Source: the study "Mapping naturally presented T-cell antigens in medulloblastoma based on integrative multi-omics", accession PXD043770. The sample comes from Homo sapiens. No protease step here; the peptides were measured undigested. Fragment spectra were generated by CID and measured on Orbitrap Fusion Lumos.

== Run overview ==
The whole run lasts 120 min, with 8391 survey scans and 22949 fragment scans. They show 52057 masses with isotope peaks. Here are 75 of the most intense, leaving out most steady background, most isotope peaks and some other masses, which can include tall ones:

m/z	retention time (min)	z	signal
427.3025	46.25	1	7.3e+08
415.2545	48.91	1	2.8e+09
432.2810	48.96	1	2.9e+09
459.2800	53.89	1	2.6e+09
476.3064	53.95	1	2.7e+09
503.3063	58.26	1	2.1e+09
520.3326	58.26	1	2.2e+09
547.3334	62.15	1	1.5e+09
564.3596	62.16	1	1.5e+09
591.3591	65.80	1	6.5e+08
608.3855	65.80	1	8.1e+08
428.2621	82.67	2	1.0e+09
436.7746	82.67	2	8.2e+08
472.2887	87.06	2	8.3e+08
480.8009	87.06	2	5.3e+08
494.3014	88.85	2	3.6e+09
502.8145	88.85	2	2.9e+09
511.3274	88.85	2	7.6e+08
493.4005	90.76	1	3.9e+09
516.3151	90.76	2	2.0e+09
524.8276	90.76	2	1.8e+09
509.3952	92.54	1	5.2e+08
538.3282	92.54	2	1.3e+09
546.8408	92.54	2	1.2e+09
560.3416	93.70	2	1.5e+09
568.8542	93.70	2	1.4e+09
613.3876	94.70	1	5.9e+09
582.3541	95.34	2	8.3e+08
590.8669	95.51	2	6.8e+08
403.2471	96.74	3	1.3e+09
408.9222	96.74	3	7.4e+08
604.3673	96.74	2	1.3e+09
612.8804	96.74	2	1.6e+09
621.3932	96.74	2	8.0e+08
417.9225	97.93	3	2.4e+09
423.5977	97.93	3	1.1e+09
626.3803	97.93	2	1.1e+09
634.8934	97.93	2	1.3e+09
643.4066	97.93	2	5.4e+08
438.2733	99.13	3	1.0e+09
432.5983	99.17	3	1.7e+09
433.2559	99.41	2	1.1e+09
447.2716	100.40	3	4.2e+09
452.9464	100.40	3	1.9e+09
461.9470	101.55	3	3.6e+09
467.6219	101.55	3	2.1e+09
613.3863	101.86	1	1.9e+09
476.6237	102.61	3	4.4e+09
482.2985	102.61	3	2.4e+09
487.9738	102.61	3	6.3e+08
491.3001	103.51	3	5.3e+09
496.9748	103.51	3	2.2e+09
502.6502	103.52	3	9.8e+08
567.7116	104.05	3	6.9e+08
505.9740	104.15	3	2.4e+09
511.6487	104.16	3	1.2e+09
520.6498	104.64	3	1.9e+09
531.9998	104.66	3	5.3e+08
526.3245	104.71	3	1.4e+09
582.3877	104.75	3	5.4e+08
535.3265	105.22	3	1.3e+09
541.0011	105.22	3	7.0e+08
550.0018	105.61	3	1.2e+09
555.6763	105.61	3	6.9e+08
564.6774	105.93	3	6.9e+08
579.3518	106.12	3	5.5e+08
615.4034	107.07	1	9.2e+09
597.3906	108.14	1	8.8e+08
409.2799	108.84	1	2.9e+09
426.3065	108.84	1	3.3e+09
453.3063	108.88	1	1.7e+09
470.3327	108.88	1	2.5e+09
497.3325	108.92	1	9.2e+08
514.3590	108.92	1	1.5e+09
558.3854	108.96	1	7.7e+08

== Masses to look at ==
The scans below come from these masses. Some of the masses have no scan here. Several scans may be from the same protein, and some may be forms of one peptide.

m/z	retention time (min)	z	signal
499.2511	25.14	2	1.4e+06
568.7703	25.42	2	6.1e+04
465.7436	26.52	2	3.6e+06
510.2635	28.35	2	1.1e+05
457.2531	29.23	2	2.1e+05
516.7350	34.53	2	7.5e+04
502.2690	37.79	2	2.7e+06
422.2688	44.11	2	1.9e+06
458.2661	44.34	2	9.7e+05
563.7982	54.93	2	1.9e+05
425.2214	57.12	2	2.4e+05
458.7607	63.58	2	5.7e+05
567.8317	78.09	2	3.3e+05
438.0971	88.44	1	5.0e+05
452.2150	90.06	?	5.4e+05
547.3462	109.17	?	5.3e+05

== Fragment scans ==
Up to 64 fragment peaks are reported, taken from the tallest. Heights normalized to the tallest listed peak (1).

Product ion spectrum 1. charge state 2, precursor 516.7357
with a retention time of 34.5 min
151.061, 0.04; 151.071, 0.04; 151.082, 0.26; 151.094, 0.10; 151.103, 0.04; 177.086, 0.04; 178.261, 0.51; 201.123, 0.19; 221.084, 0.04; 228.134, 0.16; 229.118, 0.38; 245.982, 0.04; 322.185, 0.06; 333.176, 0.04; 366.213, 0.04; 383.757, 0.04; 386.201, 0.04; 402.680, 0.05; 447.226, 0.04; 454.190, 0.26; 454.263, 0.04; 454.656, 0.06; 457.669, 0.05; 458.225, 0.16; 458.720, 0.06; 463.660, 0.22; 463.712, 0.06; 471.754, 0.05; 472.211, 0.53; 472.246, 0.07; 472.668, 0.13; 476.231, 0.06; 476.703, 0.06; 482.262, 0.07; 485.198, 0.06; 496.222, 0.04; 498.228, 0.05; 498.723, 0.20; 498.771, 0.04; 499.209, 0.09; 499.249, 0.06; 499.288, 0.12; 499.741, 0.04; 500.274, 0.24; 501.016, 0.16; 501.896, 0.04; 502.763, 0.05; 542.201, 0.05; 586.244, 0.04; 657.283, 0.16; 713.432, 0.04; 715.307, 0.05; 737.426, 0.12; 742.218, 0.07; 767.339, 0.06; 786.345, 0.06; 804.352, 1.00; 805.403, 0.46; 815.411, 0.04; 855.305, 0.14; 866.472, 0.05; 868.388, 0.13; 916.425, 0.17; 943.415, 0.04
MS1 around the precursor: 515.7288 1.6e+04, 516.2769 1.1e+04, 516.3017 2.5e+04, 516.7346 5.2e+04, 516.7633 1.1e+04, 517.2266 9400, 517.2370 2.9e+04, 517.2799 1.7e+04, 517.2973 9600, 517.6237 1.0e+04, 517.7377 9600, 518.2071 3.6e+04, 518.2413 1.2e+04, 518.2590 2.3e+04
Proposed peptide: VEFATHEEA, secure, 99%
Protein: Heterogeneous nuclear ribonucleoprotein F (HNRNPF, P52597)
Peak identities: 485.198 -> y_4, 586.244 -> y_5, 657.283 -> y_6, 804.352 -> y_7, 402.680 -> y_7++, 229.118 -> b_2, 447.226 -> b_4, 943.415 -> b_8, 472.211 -> b_8++, 786.345 -> y_7-H2O, 201.123 -> a_2

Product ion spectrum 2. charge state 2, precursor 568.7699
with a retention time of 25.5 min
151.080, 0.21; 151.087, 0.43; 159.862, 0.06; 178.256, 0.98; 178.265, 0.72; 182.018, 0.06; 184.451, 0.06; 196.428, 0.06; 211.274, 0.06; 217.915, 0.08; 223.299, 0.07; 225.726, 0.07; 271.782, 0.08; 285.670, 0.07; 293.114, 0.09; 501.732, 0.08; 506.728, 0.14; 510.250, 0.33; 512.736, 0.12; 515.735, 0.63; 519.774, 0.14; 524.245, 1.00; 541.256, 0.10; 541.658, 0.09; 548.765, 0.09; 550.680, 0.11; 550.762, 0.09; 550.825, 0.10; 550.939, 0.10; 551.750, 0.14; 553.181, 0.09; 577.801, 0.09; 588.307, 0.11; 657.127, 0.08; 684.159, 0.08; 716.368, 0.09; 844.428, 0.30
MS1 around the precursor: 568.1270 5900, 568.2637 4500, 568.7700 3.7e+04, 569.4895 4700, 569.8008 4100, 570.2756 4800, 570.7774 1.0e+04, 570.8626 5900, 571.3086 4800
Proposed peptide: YEQQRDNLA, secure, 98%
Protein: Charged multivesicular body protein 5 (CHMP5, Q9NZZ3)
Peak identities: 588.307 -> y_5, 716.368 -> y_6, 844.428 -> y_7, 293.114 -> b_2, 524.245 -> b_8++, 515.735 -> b_8-NH3++

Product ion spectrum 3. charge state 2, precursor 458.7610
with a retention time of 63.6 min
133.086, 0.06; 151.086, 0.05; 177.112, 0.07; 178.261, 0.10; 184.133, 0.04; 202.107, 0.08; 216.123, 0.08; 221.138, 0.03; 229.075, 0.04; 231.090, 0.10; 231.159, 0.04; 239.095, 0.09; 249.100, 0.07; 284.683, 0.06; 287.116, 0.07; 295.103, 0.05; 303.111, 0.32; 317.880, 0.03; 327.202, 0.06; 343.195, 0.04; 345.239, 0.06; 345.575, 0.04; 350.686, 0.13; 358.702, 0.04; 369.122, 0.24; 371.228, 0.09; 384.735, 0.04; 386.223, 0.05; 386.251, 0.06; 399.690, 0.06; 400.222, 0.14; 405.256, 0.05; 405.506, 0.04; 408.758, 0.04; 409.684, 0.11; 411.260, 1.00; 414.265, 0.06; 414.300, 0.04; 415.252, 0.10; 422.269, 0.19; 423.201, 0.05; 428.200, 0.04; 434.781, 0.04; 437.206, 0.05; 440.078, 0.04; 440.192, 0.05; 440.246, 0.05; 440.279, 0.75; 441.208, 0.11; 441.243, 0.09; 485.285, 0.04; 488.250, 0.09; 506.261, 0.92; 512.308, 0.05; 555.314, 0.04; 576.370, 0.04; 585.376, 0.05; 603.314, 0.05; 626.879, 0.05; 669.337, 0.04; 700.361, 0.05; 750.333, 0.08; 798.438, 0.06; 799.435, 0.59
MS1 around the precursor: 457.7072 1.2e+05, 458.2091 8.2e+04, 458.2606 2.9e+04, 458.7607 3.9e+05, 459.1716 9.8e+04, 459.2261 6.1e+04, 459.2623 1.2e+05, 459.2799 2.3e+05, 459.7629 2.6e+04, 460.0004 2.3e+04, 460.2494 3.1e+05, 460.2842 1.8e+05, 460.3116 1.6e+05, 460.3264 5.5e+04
Proposed peptide: LQYTPPVV, secure, 99%
Protein: Cyclin-T1 (CCNT1, O60563)
Peak identities: 411.260 -> y_4, 512.308 -> y_5, 506.261 -> b_4, 603.314 -> b_5, 700.361 -> b_6, 799.435 -> b_7, 488.250 -> b_4-H2O

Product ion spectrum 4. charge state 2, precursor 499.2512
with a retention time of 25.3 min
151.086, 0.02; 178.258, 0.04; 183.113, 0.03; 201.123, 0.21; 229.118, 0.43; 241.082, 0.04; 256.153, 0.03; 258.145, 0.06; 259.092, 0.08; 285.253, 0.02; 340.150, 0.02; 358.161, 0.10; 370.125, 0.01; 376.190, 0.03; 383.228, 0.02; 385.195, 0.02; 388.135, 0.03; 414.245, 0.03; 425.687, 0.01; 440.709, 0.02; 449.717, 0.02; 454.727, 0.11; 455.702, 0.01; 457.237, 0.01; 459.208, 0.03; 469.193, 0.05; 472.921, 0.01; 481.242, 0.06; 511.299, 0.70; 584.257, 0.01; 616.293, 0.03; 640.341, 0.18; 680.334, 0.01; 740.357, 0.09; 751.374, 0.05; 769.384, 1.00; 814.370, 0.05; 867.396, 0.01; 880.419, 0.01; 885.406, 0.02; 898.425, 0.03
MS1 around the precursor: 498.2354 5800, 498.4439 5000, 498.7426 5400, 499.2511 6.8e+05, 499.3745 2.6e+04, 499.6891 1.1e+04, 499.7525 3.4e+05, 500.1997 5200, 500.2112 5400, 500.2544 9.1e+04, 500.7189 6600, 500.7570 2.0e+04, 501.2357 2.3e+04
Proposed peptide: VEEEPRPAA, secure, 99%
Protein: Band 4.1-like protein 2 (EPB41L2, O43491)
Peak identities: 258.145 -> y_3, 414.245 -> y_4, 511.299 -> y_5, 256.153 -> y_5++, 640.341 -> y_6, 769.384 -> y_7, 385.195 -> y_7++, 898.425 -> y_8, 449.717 -> y_8++, 229.118 -> b_2, 358.161 -> b_3, 584.257 -> b_5, 740.357 -> b_6, 454.727 -> b_8++, 751.374 -> y_7-H2O, 376.190 -> y_7-H2O++, 880.419 -> y_8-H2O, 440.709 -> y_8-H2O++, 340.150 -> b_3-H2O, 469.193 -> b_4-H2O, 201.123 -> a_2, 241.082 -> internal-EE-H2O, 259.092 -> internal-EE, 370.125 -> internal-EEE-H2O, 388.135 -> internal-EEE

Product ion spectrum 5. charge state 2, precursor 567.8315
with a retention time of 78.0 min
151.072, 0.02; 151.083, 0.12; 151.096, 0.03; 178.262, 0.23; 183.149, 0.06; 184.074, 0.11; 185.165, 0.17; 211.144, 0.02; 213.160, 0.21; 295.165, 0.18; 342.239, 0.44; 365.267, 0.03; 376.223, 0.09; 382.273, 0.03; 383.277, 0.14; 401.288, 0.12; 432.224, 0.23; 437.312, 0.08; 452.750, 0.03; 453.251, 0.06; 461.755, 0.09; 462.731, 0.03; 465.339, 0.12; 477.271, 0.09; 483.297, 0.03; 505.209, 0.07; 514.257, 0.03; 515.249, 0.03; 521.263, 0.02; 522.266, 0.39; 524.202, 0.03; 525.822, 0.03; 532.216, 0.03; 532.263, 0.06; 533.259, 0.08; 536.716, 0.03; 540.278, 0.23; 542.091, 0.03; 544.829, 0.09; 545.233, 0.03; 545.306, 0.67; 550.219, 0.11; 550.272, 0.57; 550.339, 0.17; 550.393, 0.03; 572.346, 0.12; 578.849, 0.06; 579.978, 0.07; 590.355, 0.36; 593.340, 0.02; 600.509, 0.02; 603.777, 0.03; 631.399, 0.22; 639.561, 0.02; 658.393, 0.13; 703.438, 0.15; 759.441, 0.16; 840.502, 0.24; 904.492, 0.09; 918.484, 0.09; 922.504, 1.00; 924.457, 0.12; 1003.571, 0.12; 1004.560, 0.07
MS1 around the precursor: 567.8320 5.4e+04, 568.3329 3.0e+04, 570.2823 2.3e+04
Proposed peptide: VIYTLIHYI, secure, 99%
Protein: Serine-protein kinase ATM (ATM, Q13315)
Peak identities: 295.165 -> y_2, 432.224 -> y_3, 545.306 -> y_4, 658.393 -> y_5, 759.441 -> y_6, 922.504 -> y_7, 461.755 -> y_7++, 213.160 -> b_2, 376.223 -> b_3, 477.271 -> b_4, 590.355 -> b_5, 703.438 -> b_6, 840.502 -> b_7, 904.492 -> y_7-H2O, 452.750 -> y_7-H2O++, 572.346 -> b_5-H2O, 185.165 -> a_2

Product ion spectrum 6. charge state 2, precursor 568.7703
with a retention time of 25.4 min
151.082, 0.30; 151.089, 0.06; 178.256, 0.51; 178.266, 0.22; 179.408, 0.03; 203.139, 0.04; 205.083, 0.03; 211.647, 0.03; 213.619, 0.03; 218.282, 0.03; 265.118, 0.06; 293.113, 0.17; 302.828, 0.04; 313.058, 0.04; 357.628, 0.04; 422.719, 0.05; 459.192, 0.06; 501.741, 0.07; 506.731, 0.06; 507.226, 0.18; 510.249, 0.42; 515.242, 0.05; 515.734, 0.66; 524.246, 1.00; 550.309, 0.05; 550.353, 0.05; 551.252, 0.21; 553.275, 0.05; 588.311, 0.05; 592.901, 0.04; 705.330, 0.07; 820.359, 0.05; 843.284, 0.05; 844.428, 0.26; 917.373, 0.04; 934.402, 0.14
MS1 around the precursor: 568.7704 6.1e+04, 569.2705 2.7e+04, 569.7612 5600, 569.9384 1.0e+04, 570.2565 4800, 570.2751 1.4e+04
Same precursor as scan 2 and at about the same time. Recurring here: scan 2's b_2, b_8++, y_5 and y_7.
Proposed peptide: YEQQRDNLA, secure, 99%
Protein: Charged multivesicular body protein 5 (CHMP5, Q9NZZ3)
Peak identities: 203.139 -> y_2, 588.311 -> y_5, 844.428 -> y_7, 422.719 -> y_7++, 293.113 -> b_2, 705.330 -> b_5, 820.359 -> b_6, 934.402 -> b_7, 524.246 -> b_8++, 917.373 -> b_7-NH3, 459.192 -> b_7-NH3++, 515.242 -> b_8-H2O++, 515.734 -> b_8-NH3++, 265.118 -> a_2

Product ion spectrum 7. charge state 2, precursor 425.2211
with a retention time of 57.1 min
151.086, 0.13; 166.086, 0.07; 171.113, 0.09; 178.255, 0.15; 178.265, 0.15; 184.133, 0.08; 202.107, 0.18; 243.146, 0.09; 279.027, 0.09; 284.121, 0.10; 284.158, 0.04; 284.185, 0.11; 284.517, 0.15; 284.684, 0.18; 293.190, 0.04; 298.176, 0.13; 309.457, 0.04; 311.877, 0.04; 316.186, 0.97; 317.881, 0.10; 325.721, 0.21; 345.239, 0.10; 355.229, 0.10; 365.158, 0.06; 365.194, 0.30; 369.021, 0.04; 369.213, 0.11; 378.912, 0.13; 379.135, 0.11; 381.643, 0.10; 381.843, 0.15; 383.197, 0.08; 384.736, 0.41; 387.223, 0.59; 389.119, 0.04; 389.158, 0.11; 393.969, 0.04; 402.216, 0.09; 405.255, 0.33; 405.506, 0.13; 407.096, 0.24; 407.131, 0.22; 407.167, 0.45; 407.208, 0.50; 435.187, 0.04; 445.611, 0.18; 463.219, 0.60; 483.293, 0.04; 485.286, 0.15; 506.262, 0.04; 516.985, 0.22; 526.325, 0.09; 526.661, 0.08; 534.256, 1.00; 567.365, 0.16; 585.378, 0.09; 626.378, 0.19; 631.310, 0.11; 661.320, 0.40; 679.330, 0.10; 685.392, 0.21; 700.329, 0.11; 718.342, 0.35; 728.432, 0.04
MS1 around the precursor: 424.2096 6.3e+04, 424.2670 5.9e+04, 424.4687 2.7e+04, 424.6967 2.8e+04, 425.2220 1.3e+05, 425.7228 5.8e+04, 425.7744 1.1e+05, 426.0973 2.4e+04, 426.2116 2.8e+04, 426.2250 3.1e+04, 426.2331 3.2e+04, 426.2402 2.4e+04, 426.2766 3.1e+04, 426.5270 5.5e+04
Proposed peptide: VAYEAPSL, secure, 99%
Protein: Proteasome subunit beta type-4 (PSMB4, P28070)
Peak identities: 316.186 -> y_3, 387.223 -> y_4, 679.330 -> y_6, 171.113 -> b_2, 463.219 -> b_4, 534.256 -> b_5, 631.310 -> b_6, 718.342 -> b_7, 298.176 -> y_3-H2O, 369.213 -> y_4-H2O, 661.320 -> y_6-H2O, 700.329 -> b_7-H2O, 506.262 -> a_5, 435.187 -> internal-AYEA

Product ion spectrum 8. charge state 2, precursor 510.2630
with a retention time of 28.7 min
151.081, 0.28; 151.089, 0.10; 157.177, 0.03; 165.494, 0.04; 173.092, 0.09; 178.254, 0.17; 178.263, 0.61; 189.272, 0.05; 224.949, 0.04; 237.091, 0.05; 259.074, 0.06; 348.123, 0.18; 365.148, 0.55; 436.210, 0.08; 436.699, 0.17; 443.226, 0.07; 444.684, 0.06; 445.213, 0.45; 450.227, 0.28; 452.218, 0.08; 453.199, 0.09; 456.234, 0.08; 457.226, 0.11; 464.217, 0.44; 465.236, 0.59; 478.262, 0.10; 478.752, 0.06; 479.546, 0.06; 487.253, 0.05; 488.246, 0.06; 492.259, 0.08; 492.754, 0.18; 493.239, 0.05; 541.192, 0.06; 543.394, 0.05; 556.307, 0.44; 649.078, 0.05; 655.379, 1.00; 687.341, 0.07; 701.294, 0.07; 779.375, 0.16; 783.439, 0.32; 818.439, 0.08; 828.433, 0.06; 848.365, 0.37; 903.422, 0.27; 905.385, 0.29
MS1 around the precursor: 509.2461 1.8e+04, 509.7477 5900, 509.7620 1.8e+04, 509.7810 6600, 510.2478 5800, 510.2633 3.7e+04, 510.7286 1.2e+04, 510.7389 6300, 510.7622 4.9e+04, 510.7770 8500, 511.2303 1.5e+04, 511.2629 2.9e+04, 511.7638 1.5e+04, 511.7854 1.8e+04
Proposed peptide: KENALVQM(ox)A, secure, 99%
Protein: Polypyrimidine tract-binding protein 1 (PTBP1, P26599) (or a close relative)
Peak identities: 237.091 -> y_2, 365.148 -> y_3, 464.217 -> y_4, 443.226 -> b_4, 556.307 -> b_5, 655.379 -> b_6, 783.439 -> b_7, 173.092 -> y_2-CH4SO, 348.123 -> y_3-NH3, 457.226 -> b_8-NH3++, 478.262 -> p-CH4SO++

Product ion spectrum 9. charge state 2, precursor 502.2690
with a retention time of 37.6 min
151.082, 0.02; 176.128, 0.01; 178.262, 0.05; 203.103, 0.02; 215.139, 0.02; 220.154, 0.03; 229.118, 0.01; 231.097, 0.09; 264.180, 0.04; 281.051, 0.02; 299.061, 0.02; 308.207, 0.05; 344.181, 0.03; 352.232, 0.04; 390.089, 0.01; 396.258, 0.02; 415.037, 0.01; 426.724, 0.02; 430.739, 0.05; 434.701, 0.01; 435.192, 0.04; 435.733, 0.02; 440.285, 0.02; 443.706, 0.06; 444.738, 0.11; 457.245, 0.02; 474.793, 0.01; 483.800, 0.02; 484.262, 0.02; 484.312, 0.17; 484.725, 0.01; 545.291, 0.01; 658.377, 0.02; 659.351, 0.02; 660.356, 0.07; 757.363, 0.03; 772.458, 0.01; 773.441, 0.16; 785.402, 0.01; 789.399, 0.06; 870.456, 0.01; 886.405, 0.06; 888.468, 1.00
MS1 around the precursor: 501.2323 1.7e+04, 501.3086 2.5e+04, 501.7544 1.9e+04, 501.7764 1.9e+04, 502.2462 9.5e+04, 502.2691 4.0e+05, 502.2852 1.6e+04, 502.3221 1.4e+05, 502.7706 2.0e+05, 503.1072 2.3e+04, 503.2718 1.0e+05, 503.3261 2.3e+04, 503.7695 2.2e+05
Proposed peptide: TEISTKEVP, secure, 99%
Protein: Band 4.1-like protein 2 (EPB41L2, O43491)
Peak identities: 215.139 -> y_2, 773.441 -> y_7, 231.097 -> b_2, 344.181 -> b_3, 660.356 -> b_6, 789.399 -> b_7, 888.468 -> b_8, 444.738 -> b_8++, 870.456 -> b_8-H2O, 435.733 -> b_8-H2O++, 203.103 -> a_2, 229.118 -> internal-EV

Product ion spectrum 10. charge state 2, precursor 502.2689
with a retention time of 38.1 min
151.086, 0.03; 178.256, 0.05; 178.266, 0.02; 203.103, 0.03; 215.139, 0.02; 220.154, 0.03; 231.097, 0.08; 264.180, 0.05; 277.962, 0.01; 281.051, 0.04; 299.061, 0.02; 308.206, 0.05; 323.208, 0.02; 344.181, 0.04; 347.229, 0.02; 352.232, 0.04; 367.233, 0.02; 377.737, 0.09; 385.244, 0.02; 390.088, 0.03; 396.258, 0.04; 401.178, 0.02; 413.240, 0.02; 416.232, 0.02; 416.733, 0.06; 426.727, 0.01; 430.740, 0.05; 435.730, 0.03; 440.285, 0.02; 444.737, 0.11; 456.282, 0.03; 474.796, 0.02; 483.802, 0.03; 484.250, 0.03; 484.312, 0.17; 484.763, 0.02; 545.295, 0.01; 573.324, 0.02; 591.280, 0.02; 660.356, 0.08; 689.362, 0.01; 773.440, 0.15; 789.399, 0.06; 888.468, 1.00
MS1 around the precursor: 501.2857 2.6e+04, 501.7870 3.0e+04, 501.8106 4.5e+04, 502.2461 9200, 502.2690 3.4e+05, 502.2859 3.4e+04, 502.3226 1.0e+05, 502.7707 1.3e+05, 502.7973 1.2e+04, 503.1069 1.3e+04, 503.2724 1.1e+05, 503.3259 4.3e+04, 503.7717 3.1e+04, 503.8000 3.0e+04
The same precursor as scan 9 and at about the same time. Recurring here: that scan's b_2, b_3, b_6, b_7, b_8, b_8++, y_2 and y_7.
Proposed peptide: TEISTKEVP, secure, 99%
Protein: Band 4.1-like protein 2 (EPB41L2, O43491)
Peak identities: 215.139 -> y_2, 573.324 -> y_5, 773.440 -> y_7, 231.097 -> b_2, 344.181 -> b_3, 660.356 -> b_6, 789.399 -> b_7, 888.468 -> b_8, 444.737 -> b_8++, 435.730 -> b_8-H2O++, 203.103 -> a_2

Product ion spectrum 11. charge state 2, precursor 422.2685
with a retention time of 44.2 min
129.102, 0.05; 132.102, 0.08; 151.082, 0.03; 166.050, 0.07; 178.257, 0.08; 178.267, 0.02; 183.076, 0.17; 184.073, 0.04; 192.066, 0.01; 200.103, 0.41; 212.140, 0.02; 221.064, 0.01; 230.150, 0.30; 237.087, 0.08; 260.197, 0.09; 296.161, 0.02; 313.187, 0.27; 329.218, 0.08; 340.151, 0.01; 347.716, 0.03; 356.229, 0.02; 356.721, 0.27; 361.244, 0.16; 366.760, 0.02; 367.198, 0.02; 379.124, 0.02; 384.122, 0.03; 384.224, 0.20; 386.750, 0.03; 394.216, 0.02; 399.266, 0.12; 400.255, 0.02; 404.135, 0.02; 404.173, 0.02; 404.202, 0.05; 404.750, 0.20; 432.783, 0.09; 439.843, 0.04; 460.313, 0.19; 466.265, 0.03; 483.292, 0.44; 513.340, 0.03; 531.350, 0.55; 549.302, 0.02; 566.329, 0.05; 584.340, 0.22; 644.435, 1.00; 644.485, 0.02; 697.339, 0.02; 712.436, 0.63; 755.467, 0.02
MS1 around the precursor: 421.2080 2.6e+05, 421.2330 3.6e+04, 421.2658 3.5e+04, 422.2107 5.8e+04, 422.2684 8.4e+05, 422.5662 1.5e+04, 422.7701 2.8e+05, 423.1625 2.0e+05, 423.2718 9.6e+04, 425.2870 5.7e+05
Proposed peptide: AQLAVTKI, secure, 99%
Protein: Putative E3 ubiquitin-protein ligase UBR7 (UBR7, Q8N806)
Peak identities: 132.102 -> y_1, 260.197 -> y_2, 361.244 -> y_3, 460.313 -> y_4, 531.350 -> y_5, 644.435 -> y_6, 386.750 -> y_7++, 200.103 -> b_2, 313.187 -> b_3, 384.224 -> b_4, 483.292 -> b_5, 584.340 -> b_6, 712.436 -> b_7, 356.721 -> b_7++, 513.340 -> y_5-H2O, 755.467 -> y_7-NH3, 183.076 -> b_2-NH3, 296.161 -> b_3-NH3, 367.198 -> b_4-NH3, 466.265 -> b_5-NH3, 566.329 -> b_6-H2O, 347.716 -> b_7-H2O++, 356.229 -> a_4, 212.140 -> internal-TK-H2O, 230.150 -> internal-TK, 329.218 -> internal-VTK, 400.255 -> internal-AVTK

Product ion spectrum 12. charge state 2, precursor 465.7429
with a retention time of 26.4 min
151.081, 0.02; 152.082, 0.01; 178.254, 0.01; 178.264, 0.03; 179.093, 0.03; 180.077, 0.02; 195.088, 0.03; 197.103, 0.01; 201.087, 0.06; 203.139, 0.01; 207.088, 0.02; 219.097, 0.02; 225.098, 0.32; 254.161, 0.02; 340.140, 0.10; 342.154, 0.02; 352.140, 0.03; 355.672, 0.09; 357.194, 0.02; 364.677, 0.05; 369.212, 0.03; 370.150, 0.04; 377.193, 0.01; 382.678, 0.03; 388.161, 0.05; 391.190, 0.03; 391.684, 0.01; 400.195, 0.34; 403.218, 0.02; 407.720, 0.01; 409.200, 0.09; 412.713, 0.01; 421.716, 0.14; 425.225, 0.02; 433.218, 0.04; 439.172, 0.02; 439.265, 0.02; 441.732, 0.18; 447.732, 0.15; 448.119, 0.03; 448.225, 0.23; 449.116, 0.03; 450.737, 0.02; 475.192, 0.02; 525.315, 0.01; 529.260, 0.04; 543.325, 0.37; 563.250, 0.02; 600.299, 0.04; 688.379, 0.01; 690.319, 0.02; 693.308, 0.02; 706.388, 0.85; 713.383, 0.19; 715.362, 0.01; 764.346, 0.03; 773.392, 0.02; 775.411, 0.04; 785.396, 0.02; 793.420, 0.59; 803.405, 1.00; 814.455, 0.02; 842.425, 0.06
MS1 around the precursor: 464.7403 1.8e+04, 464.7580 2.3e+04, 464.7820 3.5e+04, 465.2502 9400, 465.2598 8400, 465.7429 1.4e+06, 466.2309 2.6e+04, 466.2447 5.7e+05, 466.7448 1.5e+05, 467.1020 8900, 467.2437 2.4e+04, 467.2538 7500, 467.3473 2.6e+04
Proposed peptide: HSYSPRAI, secure, 99%
Protein: Proteasome subunit beta type-4 (PSMB4, P28070)
Peak identities: 203.139 -> y_2, 543.325 -> y_5, 706.388 -> y_6, 793.420 -> y_7, 225.098 -> b_2, 388.161 -> b_3, 475.192 -> b_4, 364.677 -> b_6++, 400.195 -> b_7++, 439.265 -> y_4-NH3, 525.315 -> y_5-H2O, 688.379 -> y_6-H2O, 775.411 -> y_7-H2O, 207.088 -> b_2-H2O, 370.150 -> b_3-H2O, 355.672 -> b_6-H2O++, 391.190 -> b_7-H2O++, 391.684 -> b_7-NH3++, 197.103 -> a_2, 254.161 -> internal-PR

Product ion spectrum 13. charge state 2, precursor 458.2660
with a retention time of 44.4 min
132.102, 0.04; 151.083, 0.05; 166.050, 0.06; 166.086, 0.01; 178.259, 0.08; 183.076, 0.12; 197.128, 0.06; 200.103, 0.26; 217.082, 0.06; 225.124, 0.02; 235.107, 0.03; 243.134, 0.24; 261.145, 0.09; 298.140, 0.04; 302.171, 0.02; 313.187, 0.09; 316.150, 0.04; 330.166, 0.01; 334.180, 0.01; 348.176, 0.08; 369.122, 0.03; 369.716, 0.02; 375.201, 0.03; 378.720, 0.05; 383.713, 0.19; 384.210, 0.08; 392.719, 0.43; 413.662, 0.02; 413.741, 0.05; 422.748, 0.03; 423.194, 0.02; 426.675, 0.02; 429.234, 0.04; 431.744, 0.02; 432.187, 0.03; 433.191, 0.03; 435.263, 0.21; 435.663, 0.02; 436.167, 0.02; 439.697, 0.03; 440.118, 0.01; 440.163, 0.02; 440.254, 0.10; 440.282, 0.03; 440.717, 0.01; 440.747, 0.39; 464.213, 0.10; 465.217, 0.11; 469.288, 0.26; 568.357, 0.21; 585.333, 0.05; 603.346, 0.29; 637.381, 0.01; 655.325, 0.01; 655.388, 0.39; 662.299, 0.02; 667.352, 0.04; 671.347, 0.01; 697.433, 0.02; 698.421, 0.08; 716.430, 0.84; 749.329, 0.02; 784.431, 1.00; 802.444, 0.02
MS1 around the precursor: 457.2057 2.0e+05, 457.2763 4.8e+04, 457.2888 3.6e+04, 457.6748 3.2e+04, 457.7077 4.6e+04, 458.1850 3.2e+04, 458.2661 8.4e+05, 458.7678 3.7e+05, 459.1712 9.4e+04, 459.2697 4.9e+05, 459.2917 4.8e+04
Proposed peptide: AQLRVSEI, secure, 99%
Protein: Rho GTPase-activating protein 4 (ARHGAP4, P98171)
Peak identities: 132.102 -> y_1, 261.145 -> y_2, 348.176 -> y_3, 603.346 -> y_5, 716.430 -> y_6, 422.748 -> y_7++, 200.103 -> b_2, 313.187 -> b_3, 469.288 -> b_4, 568.357 -> b_5, 655.388 -> b_6, 784.431 -> b_7, 392.719 -> b_7++, 243.134 -> y_2-H2O, 330.166 -> y_3-H2O, 429.234 -> y_4-H2O, 585.333 -> y_5-H2O, 698.421 -> y_6-H2O, 413.741 -> y_7-H2O++, 183.076 -> b_2-NH3, 637.381 -> b_6-H2O, 383.713 -> b_7-H2O++, 384.210 -> b_7-NH3++, 217.082 -> internal-SE, 298.140 -> internal-VSE-H2O, 316.150 -> internal-VSE

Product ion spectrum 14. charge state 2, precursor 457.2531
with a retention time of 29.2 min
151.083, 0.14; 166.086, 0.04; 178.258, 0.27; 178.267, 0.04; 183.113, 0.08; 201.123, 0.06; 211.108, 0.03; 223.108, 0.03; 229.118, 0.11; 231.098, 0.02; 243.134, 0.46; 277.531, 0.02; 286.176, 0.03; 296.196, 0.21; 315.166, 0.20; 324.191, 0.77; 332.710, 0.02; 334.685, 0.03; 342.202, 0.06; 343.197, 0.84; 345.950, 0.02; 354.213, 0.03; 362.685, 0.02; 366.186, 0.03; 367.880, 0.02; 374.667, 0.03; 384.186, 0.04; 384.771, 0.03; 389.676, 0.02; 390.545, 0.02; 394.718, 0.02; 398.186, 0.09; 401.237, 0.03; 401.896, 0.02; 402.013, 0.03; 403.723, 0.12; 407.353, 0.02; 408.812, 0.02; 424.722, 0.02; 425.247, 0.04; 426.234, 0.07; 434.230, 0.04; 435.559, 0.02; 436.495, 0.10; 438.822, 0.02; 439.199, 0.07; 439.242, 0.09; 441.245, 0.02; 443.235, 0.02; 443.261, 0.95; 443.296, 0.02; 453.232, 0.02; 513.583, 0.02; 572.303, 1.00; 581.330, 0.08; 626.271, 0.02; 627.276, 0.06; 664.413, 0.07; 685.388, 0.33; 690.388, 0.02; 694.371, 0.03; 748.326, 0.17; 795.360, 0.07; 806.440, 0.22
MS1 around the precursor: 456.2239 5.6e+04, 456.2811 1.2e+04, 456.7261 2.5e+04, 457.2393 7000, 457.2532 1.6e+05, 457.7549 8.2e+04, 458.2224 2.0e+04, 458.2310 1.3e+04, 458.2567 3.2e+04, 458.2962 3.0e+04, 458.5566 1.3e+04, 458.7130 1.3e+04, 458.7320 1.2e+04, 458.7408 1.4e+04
Proposed peptide: EVIEKPQA, probable, 85%
Protein: ATP synthase peripheral stalk subunit F6, mitochondrial (ATP5PF, P18859)
Peak identities: 315.166 -> y_3, 443.261 -> y_4, 572.303 -> y_5, 685.388 -> y_6, 343.197 -> y_6++, 229.118 -> b_2, 342.202 -> b_3, 425.247 -> y_4-H2O, 426.234 -> y_4-NH3, 334.685 -> y_6-NH3++, 211.108 -> b_2-H2O, 324.191 -> b_3-H2O, 453.232 -> b_4-H2O, 581.330 -> b_5-H2O, 806.440 -> b_7-H2O, 403.723 -> b_7-H2O++, 201.123 -> a_2, 243.134 -> internal-IE, 354.213 -> internal-KPQ

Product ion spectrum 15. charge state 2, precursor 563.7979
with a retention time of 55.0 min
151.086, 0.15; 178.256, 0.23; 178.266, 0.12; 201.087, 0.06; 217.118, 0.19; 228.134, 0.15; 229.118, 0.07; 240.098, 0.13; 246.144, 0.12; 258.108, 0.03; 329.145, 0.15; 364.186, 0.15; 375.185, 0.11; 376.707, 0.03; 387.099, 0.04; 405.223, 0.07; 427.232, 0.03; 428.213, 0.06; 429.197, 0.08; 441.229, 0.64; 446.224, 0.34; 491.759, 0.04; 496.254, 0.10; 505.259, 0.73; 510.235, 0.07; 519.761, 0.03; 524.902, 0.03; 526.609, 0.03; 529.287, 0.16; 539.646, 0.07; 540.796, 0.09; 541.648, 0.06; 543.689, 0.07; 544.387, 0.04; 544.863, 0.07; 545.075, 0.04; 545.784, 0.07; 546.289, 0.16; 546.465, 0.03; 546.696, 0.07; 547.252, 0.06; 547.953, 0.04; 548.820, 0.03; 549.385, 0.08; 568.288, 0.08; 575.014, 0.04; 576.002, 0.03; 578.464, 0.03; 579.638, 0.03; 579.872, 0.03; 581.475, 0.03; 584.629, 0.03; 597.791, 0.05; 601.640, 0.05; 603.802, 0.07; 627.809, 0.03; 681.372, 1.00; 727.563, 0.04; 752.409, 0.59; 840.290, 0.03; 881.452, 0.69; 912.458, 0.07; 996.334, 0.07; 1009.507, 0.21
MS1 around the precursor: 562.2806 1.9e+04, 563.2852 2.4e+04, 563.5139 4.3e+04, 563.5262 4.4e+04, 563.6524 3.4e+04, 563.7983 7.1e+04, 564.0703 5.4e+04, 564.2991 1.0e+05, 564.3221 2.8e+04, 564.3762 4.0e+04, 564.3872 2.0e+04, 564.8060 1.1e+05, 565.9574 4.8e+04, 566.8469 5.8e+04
Proposed peptide: RTFYIAEQV, secure, 99%
Protein: Oxysterol-binding protein-related protein 5 (OSBPL5, Q9H0X9)
Peak identities: 246.144 -> y_2, 375.185 -> y_3, 446.224 -> y_4, 405.223 -> b_3, 568.288 -> b_4, 681.372 -> b_5, 752.409 -> b_6, 376.707 -> b_6++, 881.452 -> b_7, 441.229 -> b_7++, 1009.507 -> b_8, 505.259 -> b_8++, 228.134 -> y_2-H2O, 229.118 -> y_2-NH3, 428.213 -> y_4-H2O, 429.197 -> y_4-NH3, 496.254 -> b_8-H2O++, 201.087 -> internal-AE, 240.098 -> internal-EQ-H2O, 258.108 -> internal-EQ, 329.145 -> internal-AEQ

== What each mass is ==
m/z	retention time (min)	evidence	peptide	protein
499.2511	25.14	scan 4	VEEEPRPAA	EPB41L2
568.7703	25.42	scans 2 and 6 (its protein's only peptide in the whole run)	YEQQRDNLA	CHMP5 (rests on one peptide)
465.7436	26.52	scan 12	HSYSPRAI	PSMB4
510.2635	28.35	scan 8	KENALVQM(ox)A	PTBP1 (or a close relative)
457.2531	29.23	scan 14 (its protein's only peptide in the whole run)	EVIEKPQA	ATP5PF (rests on one peptide)
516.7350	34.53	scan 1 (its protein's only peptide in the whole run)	VEFATHEEA	HNRNPF (rests on one peptide)
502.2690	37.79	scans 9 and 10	TEISTKEVP	EPB41L2
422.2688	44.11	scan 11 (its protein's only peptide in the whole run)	AQLAVTKI	UBR7 (rests on one peptide)
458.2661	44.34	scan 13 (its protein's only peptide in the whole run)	AQLRVSEI	ARHGAP4 (rests on one peptide)
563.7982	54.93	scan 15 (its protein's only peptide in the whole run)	RTFYIAEQV	OSBPL5 (rests on one peptide)
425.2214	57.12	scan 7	VAYEAPSL	PSMB4
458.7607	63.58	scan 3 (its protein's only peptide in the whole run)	LQYTPPVV	CCNT1 (rests on one peptide)
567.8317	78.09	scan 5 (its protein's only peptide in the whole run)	VIYTLIHYI	ATM (rests on one peptide)
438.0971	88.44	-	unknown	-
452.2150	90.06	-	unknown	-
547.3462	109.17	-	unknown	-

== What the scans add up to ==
- Scans 4, 9 and 10: 2 peptides of Band 4.1-like protein 2 (EPB41L2, O43491). These scans cover residues 777-785 and 887-895 of its 1005 residues.
- Scans 7 and 12: 2 peptides of Proteasome subunit beta type-4 (PSMB4, P28070). These scans cover residues 126-133 and 175-182 of its 264 residues.